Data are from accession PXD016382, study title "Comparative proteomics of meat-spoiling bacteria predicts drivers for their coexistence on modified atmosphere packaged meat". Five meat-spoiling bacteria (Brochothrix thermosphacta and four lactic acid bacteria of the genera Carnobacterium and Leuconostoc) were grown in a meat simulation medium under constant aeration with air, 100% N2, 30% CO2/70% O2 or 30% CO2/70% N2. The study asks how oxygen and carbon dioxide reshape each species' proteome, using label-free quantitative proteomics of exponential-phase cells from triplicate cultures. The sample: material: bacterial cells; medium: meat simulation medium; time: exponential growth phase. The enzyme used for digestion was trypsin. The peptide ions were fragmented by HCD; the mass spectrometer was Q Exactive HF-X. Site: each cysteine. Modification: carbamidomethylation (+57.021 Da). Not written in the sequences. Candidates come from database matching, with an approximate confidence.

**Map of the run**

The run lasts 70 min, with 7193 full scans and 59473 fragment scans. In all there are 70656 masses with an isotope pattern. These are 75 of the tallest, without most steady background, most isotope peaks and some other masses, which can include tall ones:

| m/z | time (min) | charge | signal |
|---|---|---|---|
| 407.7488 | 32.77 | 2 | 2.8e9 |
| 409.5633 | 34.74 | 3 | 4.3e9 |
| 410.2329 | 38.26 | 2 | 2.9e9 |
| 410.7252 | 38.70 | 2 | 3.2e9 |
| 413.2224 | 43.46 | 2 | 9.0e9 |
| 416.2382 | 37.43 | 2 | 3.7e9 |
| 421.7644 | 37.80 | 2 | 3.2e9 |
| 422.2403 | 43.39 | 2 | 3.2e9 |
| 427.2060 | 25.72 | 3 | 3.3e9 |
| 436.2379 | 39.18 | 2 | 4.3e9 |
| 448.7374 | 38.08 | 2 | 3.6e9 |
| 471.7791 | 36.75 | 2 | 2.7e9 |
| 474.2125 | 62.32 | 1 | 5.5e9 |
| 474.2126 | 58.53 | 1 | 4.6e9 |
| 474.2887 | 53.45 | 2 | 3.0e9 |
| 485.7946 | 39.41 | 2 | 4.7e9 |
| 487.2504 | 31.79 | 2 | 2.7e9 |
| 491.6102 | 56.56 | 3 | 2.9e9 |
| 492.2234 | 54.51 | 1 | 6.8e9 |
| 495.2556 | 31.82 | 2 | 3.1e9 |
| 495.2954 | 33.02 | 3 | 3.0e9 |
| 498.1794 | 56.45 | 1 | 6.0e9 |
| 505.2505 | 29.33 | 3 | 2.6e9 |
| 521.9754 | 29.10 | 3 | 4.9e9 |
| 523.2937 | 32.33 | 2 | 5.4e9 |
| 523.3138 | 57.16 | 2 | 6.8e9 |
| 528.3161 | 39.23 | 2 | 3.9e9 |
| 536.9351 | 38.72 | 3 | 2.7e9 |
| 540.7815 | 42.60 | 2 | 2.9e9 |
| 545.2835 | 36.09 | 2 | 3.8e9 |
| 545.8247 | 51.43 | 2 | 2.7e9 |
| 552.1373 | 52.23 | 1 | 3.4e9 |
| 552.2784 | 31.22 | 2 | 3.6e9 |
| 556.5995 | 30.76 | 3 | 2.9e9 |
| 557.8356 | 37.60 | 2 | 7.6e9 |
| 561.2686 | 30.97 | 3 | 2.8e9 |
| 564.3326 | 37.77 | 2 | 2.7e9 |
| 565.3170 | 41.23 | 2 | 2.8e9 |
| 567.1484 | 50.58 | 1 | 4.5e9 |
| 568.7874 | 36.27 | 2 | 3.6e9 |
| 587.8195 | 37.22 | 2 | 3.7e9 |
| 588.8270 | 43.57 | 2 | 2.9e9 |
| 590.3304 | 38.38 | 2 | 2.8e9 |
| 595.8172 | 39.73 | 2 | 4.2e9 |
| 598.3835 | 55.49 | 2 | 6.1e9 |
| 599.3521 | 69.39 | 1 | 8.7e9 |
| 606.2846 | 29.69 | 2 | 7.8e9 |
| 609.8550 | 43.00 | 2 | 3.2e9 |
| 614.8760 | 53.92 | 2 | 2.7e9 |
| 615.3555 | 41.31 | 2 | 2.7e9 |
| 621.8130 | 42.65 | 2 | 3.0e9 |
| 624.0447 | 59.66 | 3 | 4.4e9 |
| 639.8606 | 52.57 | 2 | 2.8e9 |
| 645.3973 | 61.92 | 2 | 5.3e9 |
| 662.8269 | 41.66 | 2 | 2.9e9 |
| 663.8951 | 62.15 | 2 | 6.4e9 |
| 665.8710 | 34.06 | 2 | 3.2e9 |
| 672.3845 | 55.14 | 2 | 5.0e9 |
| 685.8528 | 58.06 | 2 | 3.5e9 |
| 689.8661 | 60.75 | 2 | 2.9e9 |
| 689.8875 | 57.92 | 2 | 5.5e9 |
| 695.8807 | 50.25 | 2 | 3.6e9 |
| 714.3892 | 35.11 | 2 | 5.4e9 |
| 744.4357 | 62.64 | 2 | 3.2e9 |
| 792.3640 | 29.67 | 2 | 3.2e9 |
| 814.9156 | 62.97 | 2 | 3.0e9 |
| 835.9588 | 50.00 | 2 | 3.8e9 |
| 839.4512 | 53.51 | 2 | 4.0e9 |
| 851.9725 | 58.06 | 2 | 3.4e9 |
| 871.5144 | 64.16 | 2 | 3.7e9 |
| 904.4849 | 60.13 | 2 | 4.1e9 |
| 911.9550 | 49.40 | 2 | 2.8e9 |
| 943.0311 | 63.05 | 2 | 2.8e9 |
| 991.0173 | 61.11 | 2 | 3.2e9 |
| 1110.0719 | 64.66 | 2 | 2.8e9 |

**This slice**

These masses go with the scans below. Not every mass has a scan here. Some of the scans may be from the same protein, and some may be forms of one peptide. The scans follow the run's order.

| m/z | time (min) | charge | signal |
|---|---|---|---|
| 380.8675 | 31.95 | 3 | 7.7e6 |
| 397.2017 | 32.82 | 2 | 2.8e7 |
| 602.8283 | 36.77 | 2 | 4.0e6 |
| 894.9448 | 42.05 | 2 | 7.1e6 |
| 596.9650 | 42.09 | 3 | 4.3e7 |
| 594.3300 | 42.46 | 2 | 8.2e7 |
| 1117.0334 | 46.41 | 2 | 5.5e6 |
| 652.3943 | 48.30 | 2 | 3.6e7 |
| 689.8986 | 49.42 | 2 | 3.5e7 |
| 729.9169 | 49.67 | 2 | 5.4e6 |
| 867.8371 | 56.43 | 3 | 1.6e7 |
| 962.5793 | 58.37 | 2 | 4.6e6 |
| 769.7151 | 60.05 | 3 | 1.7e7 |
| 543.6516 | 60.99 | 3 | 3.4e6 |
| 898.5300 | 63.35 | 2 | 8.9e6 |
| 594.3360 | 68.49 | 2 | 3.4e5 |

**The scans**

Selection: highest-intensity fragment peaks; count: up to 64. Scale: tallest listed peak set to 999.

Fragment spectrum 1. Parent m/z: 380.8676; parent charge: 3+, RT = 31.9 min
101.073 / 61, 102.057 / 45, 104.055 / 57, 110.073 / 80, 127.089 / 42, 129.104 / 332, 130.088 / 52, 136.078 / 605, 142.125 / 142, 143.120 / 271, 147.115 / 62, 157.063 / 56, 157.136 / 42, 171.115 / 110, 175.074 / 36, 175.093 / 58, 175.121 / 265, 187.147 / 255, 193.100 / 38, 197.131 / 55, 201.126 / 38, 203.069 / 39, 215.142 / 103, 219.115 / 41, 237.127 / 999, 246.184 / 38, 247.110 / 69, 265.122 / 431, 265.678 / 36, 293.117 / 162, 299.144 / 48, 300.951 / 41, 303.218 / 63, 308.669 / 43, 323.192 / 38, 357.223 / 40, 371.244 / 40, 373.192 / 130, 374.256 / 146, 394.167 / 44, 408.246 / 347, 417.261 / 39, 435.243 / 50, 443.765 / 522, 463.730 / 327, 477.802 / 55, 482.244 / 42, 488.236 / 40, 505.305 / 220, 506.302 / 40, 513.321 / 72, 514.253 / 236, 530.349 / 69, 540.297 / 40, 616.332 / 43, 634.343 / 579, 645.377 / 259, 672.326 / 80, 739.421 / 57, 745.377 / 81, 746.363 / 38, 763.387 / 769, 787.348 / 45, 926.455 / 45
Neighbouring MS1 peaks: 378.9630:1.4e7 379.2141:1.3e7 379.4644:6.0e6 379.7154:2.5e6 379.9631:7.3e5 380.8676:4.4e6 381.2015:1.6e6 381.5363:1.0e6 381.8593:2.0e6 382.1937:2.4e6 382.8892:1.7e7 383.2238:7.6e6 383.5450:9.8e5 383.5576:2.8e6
Assigned peaks:
  237.127 int TY-CO
  763.387 y6+
  136.078 Y immonium
  634.343 y5+
  265.122 int TY
  463.730 y7++
  175.121 y1+
  187.147 a2+
  514.253 y8++
  293.117 int YE
  374.256 y3+
  373.192 y6-H2O++
  215.142 b2+
  745.377 y6-H2O+
  247.110 int TY-H2O
  303.218 y2+
  104.055 M immonium
  197.131 b2-H2O+
  926.455 y7+
  102.057 E immonium
  394.167 int TYE
  616.332 y5-H2O+
  308.669 y5-H2O++
  746.363 y6-NH3+
Ranked matches:
#1 ITYEEMAKR (very high, 99%)

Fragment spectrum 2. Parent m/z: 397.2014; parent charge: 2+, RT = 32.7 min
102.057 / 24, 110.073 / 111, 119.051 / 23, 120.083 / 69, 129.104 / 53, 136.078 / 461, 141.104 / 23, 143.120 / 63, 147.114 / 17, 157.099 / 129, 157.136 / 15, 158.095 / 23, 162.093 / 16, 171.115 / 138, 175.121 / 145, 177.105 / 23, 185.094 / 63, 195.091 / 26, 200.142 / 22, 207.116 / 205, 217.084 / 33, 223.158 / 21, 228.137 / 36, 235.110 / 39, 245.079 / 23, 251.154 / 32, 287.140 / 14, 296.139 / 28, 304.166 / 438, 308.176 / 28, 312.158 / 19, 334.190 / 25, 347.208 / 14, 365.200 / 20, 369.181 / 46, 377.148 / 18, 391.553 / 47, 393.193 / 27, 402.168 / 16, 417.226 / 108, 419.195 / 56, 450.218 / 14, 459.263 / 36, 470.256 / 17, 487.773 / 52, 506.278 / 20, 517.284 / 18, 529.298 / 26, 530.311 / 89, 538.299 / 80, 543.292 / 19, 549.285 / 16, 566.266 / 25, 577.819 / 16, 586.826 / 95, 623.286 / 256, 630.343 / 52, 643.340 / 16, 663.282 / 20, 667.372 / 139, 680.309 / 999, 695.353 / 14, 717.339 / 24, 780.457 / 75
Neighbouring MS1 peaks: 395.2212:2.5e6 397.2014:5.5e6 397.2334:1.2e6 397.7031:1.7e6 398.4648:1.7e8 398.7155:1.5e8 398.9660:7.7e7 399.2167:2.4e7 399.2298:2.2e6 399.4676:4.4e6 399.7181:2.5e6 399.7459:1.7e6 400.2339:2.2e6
Assigned peaks:
  680.309 y6+
  304.166 y2+
  623.286 y5+
  175.121 y1+
  171.115 b2+
  120.083 F immonium
  143.120 a2+
  419.195 y3+
  228.137 b3+
  217.084 int DE-CO
  566.266 y4+
  102.057 E immonium
  158.095 y1-NH3+
  245.079 int DE
  200.142 a3+
  663.282 y6-NH3+
  377.148 int GGFD
  402.168 y3-NH3+
  287.140 y2-NH3+
Ranked matches:
#1 IGGFDER (very high, 99%)

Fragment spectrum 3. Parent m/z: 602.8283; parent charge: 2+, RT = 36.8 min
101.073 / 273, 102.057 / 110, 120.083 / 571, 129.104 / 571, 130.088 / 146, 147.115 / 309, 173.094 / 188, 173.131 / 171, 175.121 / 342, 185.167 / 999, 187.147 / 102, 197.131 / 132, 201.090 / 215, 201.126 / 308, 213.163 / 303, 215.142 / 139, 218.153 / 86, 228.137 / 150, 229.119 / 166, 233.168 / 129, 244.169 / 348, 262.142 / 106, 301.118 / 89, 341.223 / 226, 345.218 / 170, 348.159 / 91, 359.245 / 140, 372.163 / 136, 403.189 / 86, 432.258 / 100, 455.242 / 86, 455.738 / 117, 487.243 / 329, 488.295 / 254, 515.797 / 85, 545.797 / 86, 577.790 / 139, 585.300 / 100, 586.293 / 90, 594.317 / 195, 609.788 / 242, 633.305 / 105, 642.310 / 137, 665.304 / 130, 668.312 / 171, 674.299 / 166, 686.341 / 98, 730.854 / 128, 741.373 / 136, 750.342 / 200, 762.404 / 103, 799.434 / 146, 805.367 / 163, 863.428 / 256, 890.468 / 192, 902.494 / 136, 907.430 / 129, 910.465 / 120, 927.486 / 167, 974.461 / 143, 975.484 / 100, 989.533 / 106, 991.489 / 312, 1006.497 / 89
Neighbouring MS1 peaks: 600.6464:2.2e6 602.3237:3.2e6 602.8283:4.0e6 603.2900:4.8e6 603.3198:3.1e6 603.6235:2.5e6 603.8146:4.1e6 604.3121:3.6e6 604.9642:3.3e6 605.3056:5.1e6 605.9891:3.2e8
Assigned peaks:
  185.167 a2+
  129.104 y1-H2O+
  244.169 y2+
  487.243 y8-H2O++
  991.489 y8+
  147.115 y1+
  213.163 b2+
  101.073 Q immonium
  863.428 y7+
  341.223 b3+
  750.342 y6+
  345.218 y3+
  927.486 y8-CH4SO+
  799.434 y7-CH4SO+
  130.088 y1-NH3+
  974.461 y8-NH3+
  102.057 E immonium
  585.300 y5-H2O+
  686.341 y6-CH4SO+
Ranked matches:
#1 LVQLM(+15.99)EETPK with an M+1 precursor (very high, 99%)

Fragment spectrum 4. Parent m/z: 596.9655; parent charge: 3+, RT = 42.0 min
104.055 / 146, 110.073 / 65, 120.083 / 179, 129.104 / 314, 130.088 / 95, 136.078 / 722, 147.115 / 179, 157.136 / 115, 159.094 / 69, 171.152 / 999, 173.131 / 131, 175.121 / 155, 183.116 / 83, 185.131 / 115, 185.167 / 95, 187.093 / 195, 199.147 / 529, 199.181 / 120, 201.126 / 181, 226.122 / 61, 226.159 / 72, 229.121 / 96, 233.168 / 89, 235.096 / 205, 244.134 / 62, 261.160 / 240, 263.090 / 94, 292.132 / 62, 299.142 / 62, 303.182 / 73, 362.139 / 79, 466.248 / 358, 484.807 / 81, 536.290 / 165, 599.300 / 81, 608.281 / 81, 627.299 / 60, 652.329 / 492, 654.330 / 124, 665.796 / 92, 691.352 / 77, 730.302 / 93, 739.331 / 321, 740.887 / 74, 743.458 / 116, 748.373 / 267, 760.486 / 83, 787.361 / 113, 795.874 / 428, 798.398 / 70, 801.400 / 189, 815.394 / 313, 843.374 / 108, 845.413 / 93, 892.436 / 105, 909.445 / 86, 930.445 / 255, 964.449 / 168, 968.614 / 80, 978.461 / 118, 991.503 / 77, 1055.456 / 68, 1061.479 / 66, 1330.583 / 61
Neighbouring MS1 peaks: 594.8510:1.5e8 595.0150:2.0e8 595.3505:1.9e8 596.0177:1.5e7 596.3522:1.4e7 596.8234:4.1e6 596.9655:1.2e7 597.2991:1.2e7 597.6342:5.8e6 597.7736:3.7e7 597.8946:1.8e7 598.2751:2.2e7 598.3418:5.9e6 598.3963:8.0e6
Assigned peaks:
  171.152 a2+
  199.147 b2+
  795.874 y13++
  739.331 y12++
  129.104 y1-H2O+
  748.373 y6+
  261.160 y2+
  120.083 F immonium
  147.115 y1+
  964.449 y8+
  536.290 y4+
  787.361 y13-NH3++
  130.088 y1-NH3+
  845.413 y14++
  665.796 y11++
  608.281 y10++
  110.073 H immonium
  244.134 y2-NH3+
  1330.583 y11+
  627.299 b11++
Ranked matches:
#1 VVIFDNHSEPDFQNK (very high, 99%)

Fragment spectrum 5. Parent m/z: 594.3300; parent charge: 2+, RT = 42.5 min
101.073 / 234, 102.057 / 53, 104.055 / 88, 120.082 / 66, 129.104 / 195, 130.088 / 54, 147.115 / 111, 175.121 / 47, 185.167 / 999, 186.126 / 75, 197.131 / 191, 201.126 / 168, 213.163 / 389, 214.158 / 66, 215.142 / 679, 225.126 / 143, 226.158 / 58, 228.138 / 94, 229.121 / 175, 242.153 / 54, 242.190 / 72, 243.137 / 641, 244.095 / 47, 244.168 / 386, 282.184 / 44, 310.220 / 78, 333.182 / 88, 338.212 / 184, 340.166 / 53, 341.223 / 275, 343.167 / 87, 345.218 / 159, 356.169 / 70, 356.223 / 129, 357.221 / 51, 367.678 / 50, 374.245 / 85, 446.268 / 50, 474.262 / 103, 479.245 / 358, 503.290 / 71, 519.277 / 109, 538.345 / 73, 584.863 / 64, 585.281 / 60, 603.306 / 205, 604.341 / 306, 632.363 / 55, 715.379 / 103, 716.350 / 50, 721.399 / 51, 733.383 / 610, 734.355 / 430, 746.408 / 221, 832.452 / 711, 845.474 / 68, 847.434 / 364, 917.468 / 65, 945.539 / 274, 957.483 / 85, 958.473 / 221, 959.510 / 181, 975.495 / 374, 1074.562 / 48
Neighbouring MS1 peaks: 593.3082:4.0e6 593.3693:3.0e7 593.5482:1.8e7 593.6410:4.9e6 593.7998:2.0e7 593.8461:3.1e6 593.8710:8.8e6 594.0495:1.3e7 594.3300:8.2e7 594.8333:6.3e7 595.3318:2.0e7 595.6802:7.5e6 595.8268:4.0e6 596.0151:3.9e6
Assigned peaks:
  185.167 a2+
  734.355 y6+
  213.163 b2+
  244.168 y2+
  975.495 y8+
  847.434 y7+
  479.245 y8-H2O++
  341.223 b3+
  101.073 Q immonium
  958.473 y8-NH3+
  603.306 y5+
  129.104 y1-H2O+
  345.218 y3+
  147.115 y1+
  474.262 y4+
  104.055 M immonium
  957.483 y8-H2O+
  226.158 y2-H2O+
  130.088 y1-NH3+
  102.057 E immonium
  367.678 y6++
  1074.562 y9+
Ranked matches:
#1 LVQLMEETPK (very high, 99%)
Probable second peptide in the scan: ELIVETENLK (2+), giving b2+ 243.137, b3+ 356.223, y3+ 374.245, y4+ 503.290, y5+ 604.341, y6+ 733.383, y7+ 832.452, y8+ 945.539

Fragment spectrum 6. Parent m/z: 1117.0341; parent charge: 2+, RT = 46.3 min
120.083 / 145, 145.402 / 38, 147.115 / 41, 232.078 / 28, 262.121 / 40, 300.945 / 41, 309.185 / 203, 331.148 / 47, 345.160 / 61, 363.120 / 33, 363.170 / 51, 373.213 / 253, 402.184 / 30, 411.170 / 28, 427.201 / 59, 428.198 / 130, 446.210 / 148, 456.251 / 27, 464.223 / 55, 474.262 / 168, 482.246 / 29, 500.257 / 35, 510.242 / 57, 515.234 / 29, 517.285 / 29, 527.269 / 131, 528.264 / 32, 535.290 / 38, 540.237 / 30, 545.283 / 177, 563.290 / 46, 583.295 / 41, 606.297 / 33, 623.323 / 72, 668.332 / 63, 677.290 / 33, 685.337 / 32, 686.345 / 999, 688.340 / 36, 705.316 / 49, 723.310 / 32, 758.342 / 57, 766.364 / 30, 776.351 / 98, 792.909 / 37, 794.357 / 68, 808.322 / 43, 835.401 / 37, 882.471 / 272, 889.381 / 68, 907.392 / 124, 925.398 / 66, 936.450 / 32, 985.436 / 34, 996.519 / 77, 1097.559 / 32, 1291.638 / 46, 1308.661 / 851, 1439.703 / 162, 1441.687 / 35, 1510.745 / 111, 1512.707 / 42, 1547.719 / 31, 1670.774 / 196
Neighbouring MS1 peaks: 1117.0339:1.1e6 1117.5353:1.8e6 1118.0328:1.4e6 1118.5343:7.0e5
Assigned peaks:
  686.345 y6+
  1308.661 y12+
  882.471 y8+
  373.213 y3+
  1670.774 y15+
  545.283 b6-H2O+
  474.262 y4+
  1439.703 y13+
  446.210 b5-H2O+
  120.083 F immonium
  907.392 b9-H2O+
  1510.745 y14+
  776.351 b8-H2O+
  996.519 y9+
  623.323 int PNTNPV
  794.357 b8+
  925.398 b9+
  668.332 y6-H2O+
  345.160 b4-H2O+
  427.201 int PNTN
  464.223 b5+
  363.170 b4+
  705.316 b7-H2O+
  331.148 int VCA
  563.290 b6+
  1291.638 y12-NH3+
  147.115 y1+
  262.121 b3+
  606.297 y11++
  363.120 int CAM
  1097.559 y10+
  1547.719 b15+
  766.364 a8+
  540.237 int PDTPE
  232.078 int CA
  456.251 y4-H2O+
Ranked matches:
#1 GGFTTVCAMPNTNPVPDTPEK (very high, 99%)

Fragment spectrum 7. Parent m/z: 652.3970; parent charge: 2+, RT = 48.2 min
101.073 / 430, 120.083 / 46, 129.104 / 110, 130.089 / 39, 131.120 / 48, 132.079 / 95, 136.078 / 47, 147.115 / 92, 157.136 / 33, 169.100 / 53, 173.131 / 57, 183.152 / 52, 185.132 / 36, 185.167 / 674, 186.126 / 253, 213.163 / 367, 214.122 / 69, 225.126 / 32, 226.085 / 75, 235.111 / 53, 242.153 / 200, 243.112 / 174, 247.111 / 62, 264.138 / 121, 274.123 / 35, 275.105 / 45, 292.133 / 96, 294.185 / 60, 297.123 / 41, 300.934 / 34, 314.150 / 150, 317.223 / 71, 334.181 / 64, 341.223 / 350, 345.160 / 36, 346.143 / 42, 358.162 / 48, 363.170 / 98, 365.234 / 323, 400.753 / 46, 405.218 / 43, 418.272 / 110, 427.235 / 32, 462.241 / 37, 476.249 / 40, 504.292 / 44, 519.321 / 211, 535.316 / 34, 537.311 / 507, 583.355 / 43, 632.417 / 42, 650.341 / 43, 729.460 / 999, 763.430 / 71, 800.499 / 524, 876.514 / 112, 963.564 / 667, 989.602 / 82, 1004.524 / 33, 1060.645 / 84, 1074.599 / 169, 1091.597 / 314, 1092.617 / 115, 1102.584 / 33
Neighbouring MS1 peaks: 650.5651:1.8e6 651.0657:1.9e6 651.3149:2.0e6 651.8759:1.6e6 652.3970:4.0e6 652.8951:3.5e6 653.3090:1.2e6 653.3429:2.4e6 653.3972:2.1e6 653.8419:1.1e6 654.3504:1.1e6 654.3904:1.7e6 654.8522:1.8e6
Assigned peaks:
  729.460 y7+
  185.167 a2+
  963.564 y9+
  800.499 y8+
  537.311 y10-H2O++
  101.073 Q immonium
  213.163 b2+
  341.223 b3+
  365.234 y7++
  519.321 y5+
  242.153 int LQ
  1074.599 y10-NH3+
  264.138 int QY-CO
  129.104 y1-H2O+
  418.272 y4+
  363.170 int QYA
  292.133 int QY
  147.115 y1+
  317.223 y3+
  235.111 int YA
  169.100 int AP
  136.078 Y immonium
  400.753 y8++
  504.292 b4+
  405.218 int LQY
  583.355 int PITTGL
  130.089 y1-NH3+
Ranked matches:
#1 VLQYAPITTGLK (very high, 99%)

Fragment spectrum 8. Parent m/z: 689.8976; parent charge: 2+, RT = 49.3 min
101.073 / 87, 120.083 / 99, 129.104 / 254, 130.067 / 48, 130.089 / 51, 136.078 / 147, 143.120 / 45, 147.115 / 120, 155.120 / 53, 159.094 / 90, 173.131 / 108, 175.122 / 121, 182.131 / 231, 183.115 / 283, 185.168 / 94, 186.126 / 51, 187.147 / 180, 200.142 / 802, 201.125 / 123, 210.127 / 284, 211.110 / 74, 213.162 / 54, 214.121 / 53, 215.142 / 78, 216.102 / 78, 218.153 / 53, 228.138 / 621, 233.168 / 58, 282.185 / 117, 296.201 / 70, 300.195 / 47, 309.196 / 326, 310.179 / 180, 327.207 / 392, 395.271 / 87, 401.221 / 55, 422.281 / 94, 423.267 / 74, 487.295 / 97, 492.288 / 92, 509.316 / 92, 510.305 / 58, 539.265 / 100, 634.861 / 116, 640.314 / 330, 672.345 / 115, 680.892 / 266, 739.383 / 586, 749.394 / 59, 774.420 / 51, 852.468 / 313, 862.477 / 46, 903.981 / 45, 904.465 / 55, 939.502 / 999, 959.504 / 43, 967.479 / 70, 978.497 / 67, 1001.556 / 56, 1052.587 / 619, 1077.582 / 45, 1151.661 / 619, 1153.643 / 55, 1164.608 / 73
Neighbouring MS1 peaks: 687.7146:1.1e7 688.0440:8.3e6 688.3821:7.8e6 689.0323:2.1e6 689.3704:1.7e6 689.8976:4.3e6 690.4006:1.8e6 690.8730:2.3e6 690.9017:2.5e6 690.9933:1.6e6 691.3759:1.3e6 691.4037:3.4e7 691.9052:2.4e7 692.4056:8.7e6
Assigned peaks:
  939.502 y8+
  200.142 a2+
  228.138 b2+
  1052.587 y9+
  1151.661 y10+
  739.383 y6+
  327.207 b3+
  640.314 y5+
  309.196 b3-H2O+
  852.468 y7+
  210.127 b2-H2O+
  183.115 int IS-H2O
  680.892 precursor-H2O++
  310.179 b3-NH3+
  136.078 Y immonium
  201.125 int IS
  175.122 y1+
  282.185 int VIS-H2O
  173.131 int IS-CO
  539.265 y4+
  422.281 b4-H2O+
  185.168 int VI-CO
  509.316 b5-H2O+
  101.073 a1+
  423.267 b4-NH3+
  211.110 b2-NH3+
  213.162 int VI
  300.195 int VIS
Ranked matches:
#1 QVVISIVTYNSR (very high, 99%)

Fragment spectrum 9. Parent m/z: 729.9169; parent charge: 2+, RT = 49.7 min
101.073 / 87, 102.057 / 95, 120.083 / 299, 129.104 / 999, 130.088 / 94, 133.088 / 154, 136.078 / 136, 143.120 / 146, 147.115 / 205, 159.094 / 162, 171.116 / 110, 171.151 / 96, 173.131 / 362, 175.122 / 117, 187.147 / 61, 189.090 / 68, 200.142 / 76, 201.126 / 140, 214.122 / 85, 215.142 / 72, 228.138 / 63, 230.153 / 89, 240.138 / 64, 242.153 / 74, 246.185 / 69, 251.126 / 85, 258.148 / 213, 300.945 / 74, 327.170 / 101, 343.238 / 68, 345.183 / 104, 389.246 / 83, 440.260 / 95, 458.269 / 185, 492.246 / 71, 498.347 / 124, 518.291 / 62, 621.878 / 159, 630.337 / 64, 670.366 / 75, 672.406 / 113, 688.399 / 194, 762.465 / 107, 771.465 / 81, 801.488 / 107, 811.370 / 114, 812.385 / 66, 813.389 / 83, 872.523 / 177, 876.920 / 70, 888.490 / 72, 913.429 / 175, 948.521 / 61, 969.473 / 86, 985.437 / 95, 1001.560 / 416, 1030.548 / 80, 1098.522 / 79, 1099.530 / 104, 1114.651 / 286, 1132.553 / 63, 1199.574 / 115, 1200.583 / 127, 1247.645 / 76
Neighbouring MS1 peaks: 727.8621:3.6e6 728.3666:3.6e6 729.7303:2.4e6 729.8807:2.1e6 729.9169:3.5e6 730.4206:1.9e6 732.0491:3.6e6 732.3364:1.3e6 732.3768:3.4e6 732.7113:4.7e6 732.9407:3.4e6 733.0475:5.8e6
Assigned peaks:
  129.104 y1-H2O+
  1001.560 y9+
  1114.651 y10+
  258.148 y2-H2O+
  147.115 y1+
  688.399 y6+
  458.269 b4+
  872.523 y8+
  621.878 y11++
  672.406 y12++
  801.488 y7+
  345.183 b3+
  327.170 b3-H2O+
  102.057 E immonium
  440.260 b4-H2O+
  130.088 y1-NH3+
  389.246 y3+
  242.153 int AIG
  343.238 int TKI
  189.090 a2+
  518.291 y4+
Ranked matches:
#1 DTKIEAIGLELEK (very high, 99%)

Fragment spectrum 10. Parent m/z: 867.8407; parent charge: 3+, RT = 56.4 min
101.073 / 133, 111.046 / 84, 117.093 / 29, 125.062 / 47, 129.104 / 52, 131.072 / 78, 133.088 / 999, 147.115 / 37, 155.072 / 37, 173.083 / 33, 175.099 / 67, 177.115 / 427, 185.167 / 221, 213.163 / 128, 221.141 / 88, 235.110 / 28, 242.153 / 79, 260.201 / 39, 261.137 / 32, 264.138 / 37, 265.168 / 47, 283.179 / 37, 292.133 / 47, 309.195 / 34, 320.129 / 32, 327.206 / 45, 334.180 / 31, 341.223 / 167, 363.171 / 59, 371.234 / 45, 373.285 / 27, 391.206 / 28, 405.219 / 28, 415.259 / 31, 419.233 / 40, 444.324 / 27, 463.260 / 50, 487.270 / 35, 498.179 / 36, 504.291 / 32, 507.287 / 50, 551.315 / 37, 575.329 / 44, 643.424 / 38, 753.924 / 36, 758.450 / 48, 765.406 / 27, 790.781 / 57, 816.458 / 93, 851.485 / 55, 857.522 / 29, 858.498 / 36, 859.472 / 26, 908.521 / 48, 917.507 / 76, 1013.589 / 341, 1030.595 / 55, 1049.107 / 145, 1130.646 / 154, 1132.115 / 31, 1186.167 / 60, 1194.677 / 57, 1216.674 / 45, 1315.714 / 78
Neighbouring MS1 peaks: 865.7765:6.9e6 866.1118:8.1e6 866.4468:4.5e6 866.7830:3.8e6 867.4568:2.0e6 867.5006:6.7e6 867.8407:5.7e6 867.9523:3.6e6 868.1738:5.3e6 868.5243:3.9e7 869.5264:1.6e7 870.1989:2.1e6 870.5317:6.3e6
Assigned peaks:
  1013.589 y19++
  185.167 a2+
  341.223 b3+
  1130.646 y21++
  1049.107 y20++
  101.073 Q immonium
  213.163 b2+
  1186.167 y22-NH3++
  363.171 int QYA
  1194.677 y22++
  129.104 y1-H2O+
  758.450 y7+
  908.521 y17++
  575.329 b5+
  260.201 y2+
  643.424 y6+
  147.115 y1+
  504.291 b4+
  857.522 y8+
  405.219 int LQY
  373.285 y3+
  444.324 y4+
Ranked matches:
#1 VLQYAPITTGLKSEELVDQAALIK with an M+1 precursor (very high, 99%)

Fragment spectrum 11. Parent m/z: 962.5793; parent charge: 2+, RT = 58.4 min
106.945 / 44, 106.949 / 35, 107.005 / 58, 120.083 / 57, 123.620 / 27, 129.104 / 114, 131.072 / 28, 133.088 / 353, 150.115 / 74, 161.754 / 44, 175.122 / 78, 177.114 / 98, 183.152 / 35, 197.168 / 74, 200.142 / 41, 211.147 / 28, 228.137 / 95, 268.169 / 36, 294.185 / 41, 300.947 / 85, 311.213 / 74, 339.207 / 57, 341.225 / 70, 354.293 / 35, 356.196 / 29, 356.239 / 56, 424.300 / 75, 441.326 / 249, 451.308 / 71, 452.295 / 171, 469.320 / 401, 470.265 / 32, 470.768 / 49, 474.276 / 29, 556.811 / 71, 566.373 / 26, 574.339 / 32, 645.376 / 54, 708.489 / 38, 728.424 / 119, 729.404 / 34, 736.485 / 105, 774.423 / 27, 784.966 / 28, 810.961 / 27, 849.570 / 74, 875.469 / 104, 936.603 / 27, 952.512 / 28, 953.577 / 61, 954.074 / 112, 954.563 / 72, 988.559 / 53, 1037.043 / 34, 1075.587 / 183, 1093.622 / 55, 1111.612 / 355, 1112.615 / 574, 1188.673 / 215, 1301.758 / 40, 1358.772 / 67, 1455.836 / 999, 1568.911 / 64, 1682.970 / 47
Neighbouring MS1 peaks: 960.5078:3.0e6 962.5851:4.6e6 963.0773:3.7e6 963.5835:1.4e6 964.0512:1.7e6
Assigned peaks:
  1455.836 y14+
  469.320 b4+
  441.326 a4+
  1188.673 y11+
  1075.587 y10+
  452.295 b4-NH3+
  728.424 y14++
  954.074 precursor-NH3++
  736.485 b7+
  875.469 y8+
  228.137 int LN
  175.122 y1+
  849.570 b8+
  451.308 b4-H2O+
  341.225 int LNL
  1358.772 y13+
  1568.911 y15+
  953.577 precursor-H2O++
  339.207 b3-NH3+
  356.239 b3+
  645.376 y6+
  988.559 y9+
  1682.970 y16+
  200.142 int LN-CO
  1301.758 y12+
  708.489 a7+
  268.169 int LPG
  183.152 int LP-CO
  574.339 y5+
  211.147 int LP
  784.966 y15++
  774.423 y7+
  936.603 b9+
  566.373 b5+
Ranked matches:
#1 KLNLPGILSITEASQIAR (very high, 99%)

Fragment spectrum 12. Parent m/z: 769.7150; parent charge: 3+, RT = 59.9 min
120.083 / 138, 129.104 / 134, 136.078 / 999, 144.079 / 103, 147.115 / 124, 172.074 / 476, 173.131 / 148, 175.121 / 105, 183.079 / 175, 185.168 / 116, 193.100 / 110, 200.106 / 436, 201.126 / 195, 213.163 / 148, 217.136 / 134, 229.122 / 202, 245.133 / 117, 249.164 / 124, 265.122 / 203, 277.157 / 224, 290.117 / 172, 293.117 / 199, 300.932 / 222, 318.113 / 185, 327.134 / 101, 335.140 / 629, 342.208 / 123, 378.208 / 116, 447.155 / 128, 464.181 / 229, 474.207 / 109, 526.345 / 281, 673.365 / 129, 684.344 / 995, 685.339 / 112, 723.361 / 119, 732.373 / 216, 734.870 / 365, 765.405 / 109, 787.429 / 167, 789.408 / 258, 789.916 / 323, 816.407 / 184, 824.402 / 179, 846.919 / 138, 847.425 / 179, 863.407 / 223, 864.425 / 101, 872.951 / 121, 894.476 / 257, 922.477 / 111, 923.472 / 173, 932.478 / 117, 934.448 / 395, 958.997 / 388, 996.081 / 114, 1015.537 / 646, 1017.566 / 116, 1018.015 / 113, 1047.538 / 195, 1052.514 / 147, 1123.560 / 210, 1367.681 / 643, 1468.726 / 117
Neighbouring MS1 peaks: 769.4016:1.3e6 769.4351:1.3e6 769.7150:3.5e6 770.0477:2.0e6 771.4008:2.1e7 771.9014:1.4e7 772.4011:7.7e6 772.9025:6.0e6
Assigned peaks:
  136.078 Y immonium
  684.344 y11++
  1367.681 y11+
  335.140 b3+
  172.074 b2+
  734.870 y12++
  464.181 b4+
  277.157 int IY
  1123.560 y9+
  265.122 int YT
  229.122 int EV
  293.117 int YE
  201.126 int VT
  318.113 b3-NH3+
  816.407 y13++
  824.402 y6+
  923.472 y7+
  213.163 int VI
  173.131 int VT-CO
  1052.514 y8+
  120.083 F immonium
  129.104 y1-H2O+
  217.136 int PF-CO
  447.155 b4-NH3+
  249.164 int IY-CO
  147.115 y1+
  342.208 int EVI
  872.951 y14++
  723.361 y5+
  245.133 int PF
  1468.726 y12+
  185.168 int VI-CO
  378.208 int IYT
  922.477 y15++
  144.079 a2+
  864.425 y14-NH3++
Ranked matches:
#1 NGYEVIYTPFAEVTHFYEK (very high, 99%)

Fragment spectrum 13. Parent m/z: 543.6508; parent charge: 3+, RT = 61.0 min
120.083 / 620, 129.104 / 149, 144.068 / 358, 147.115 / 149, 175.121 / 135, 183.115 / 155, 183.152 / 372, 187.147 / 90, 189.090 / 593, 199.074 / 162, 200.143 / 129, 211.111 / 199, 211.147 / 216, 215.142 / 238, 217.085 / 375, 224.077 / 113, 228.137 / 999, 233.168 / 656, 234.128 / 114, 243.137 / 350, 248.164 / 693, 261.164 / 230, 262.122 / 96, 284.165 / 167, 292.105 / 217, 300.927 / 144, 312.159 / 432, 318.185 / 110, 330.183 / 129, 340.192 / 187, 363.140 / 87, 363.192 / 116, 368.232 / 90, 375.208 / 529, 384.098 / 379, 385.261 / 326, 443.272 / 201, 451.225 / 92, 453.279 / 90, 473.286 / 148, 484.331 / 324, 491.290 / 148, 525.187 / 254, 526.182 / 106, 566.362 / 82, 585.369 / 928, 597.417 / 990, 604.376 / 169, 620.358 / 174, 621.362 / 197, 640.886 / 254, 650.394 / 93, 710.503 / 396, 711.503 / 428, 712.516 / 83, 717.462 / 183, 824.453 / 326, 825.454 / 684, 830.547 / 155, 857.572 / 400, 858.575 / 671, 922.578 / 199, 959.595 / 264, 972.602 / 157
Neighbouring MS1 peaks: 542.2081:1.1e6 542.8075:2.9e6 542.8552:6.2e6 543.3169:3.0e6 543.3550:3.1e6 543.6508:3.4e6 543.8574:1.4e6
Assigned peaks:
  585.369 y10++
  248.164 y2+
  189.090 a2+
  312.159 b3-H2O+
  217.085 b2+
  959.595 y8+
  640.886 y11-H2O++
  340.192 int LEP
  717.462 y6+
  604.376 y5+
  199.074 b2-H2O+
  830.547 y7+
  147.115 y1+
  129.104 y1-H2O+
  491.290 y4+
  363.192 y3+
  453.279 int LEPI
  566.362 int PIELL
Ranked matches:
#1 DTLEPIELLIKDTK with an M+1 precursor (very high, 99%)

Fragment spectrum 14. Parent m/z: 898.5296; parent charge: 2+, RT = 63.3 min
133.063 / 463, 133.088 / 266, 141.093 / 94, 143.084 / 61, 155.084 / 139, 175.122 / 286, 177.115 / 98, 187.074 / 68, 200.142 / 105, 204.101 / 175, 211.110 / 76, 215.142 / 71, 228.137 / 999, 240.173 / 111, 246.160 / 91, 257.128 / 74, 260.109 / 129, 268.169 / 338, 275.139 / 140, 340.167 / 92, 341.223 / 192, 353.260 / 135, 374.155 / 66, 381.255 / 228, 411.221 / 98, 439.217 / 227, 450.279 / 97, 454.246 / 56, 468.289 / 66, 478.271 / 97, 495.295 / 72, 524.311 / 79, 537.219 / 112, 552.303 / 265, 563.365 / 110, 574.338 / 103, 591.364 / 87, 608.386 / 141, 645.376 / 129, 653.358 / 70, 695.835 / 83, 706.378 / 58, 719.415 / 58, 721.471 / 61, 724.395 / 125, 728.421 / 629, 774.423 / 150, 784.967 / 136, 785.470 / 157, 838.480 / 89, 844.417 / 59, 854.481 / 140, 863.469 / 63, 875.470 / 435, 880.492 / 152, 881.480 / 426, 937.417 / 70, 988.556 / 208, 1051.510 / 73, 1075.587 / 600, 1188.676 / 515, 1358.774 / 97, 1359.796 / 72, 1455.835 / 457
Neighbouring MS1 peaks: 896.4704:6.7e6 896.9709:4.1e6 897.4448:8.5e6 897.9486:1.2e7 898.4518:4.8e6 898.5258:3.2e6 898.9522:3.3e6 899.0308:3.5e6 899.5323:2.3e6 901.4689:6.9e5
Against scan 11, the neutral mass is about 128.10 Da lighter. Recurring here: scan 11's y8+, y9+, y10+, y11+, y13+, y14+, y14++ and y15++. Moved by the same mass: scan 11's b3+ to 228.137 (b2+ here), b4+ to 341.223 (b3+ here), b7+ to 608.386 (b6+ here), b8+ to 721.471 (b7+ here).
Assigned peaks:
  228.137 b2+
  728.421 y14++
  1075.587 y10+
  1188.676 y11+
  1455.835 y14+
  875.470 y8+
  268.169 int LPG
  175.122 y1+
  381.255 int LPGI
  988.556 y9+
  341.223 b3+
  785.470 y15++ 13C
  774.423 y7+
  608.386 b6+
  155.084 int PG
  784.967 y15++
  645.376 y6+
  200.142 a2+
  574.338 y5+
  1358.774 y13+
  478.271 b5-NH3+
  246.160 y2+
  591.364 b6-NH3+
  211.110 b2-NH3+
  495.295 b5+
  215.142 int IT
  468.289 int PGILS
  721.471 b7+
  719.415 y14-H2O++
Ranked matches:
#1 LNLPGILSITEASQIAR (very high, 99%)

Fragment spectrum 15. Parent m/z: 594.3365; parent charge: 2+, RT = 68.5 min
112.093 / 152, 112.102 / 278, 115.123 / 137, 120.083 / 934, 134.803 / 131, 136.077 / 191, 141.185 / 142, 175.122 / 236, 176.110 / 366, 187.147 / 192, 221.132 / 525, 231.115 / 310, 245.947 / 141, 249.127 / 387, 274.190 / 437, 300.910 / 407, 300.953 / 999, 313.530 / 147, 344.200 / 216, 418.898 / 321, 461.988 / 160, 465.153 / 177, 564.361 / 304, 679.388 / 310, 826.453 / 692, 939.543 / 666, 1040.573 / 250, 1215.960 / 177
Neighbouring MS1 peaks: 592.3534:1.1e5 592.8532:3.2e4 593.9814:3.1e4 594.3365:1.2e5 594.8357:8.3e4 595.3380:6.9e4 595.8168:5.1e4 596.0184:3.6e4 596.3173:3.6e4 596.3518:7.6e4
Assigned peaks:
  120.083 F immonium
  826.453 y6+
  939.543 y7+
  221.132 a2+
  249.127 b2+
  231.115 b2-H2O+
  679.388 y5+
  564.361 y4+
  1040.573 y8+
  175.122 y1+
  344.200 b3-H2O+
  136.077 Y immonium
Ranked matches:
#1 FTLFDYLLR (very high, 99%)

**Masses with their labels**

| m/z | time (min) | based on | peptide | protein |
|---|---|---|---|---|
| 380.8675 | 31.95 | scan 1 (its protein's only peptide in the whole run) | ITYEEMAKR | PhnB-like domain-containing protein (A0A2R7ZYS0) (rests on one peptide) |
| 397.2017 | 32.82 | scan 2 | IGGFDER | Glycosyl transferase family 2 (A0A2R7ZX93) |
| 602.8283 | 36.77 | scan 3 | LVQLM(+15.99)EETPK with an M+1 precursor | Glycosyl transferase family 2 (A0A2R7ZX93) |
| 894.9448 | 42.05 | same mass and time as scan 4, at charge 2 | VVIFDNHSEPDFQNK | Glycosyl transferase family 2 (A0A2R7ZX93) |
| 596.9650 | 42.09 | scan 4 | VVIFDNHSEPDFQNK | Glycosyl transferase family 2 (A0A2R7ZX93) |
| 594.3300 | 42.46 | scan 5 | LVQLMEETPK | Glycosyl transferase family 2 (A0A2R7ZX93) |
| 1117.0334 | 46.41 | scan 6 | GGFTTVCAMPNTNPVPDTPEK | pyrC |
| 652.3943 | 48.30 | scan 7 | VLQYAPITTGLK | pyrC |
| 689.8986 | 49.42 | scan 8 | QVVISIVTYNSR | a variant or close relative of Glycosyl transferase family 2 (A0A2R7ZX93) |
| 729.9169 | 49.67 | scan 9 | DTKIEAIGLELEK | pyrC |
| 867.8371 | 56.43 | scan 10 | VLQYAPITTGLKSEELVDQAALIK with an M+1 precursor | pyrC |
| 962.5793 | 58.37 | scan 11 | KLNLPGILSITEASQIAR | pyrC |
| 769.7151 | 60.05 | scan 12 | NGYEVIYTPFAEVTHFYEK | Glycosyl transferase family 2 (A0A2R7ZX93) |
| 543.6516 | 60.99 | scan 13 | DTLEPIELLIKDTK with an M+1 precursor | pyrC |
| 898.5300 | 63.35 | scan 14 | LNLPGILSITEASQIAR | pyrC |
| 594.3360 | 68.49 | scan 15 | FTLFDYLLR | Glycosyl transferase family 2 (A0A2R7ZX93) |

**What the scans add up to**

- Scans 2, 3, 4, 5, 8, 12 and 15: 6 peptides of Glycosyl transferase family 2 (CKN69_00200, A0A2R7ZX93) or of its close relatives.
- Scans 6, 7, 9, 10, 11, 13 and 14: 7 peptides of Dihydroorotase (pyrC, A0A7Z8CXR2). These scans cover residues 15-38, 86-106, 122-145 and 201-218 of its 428 residues.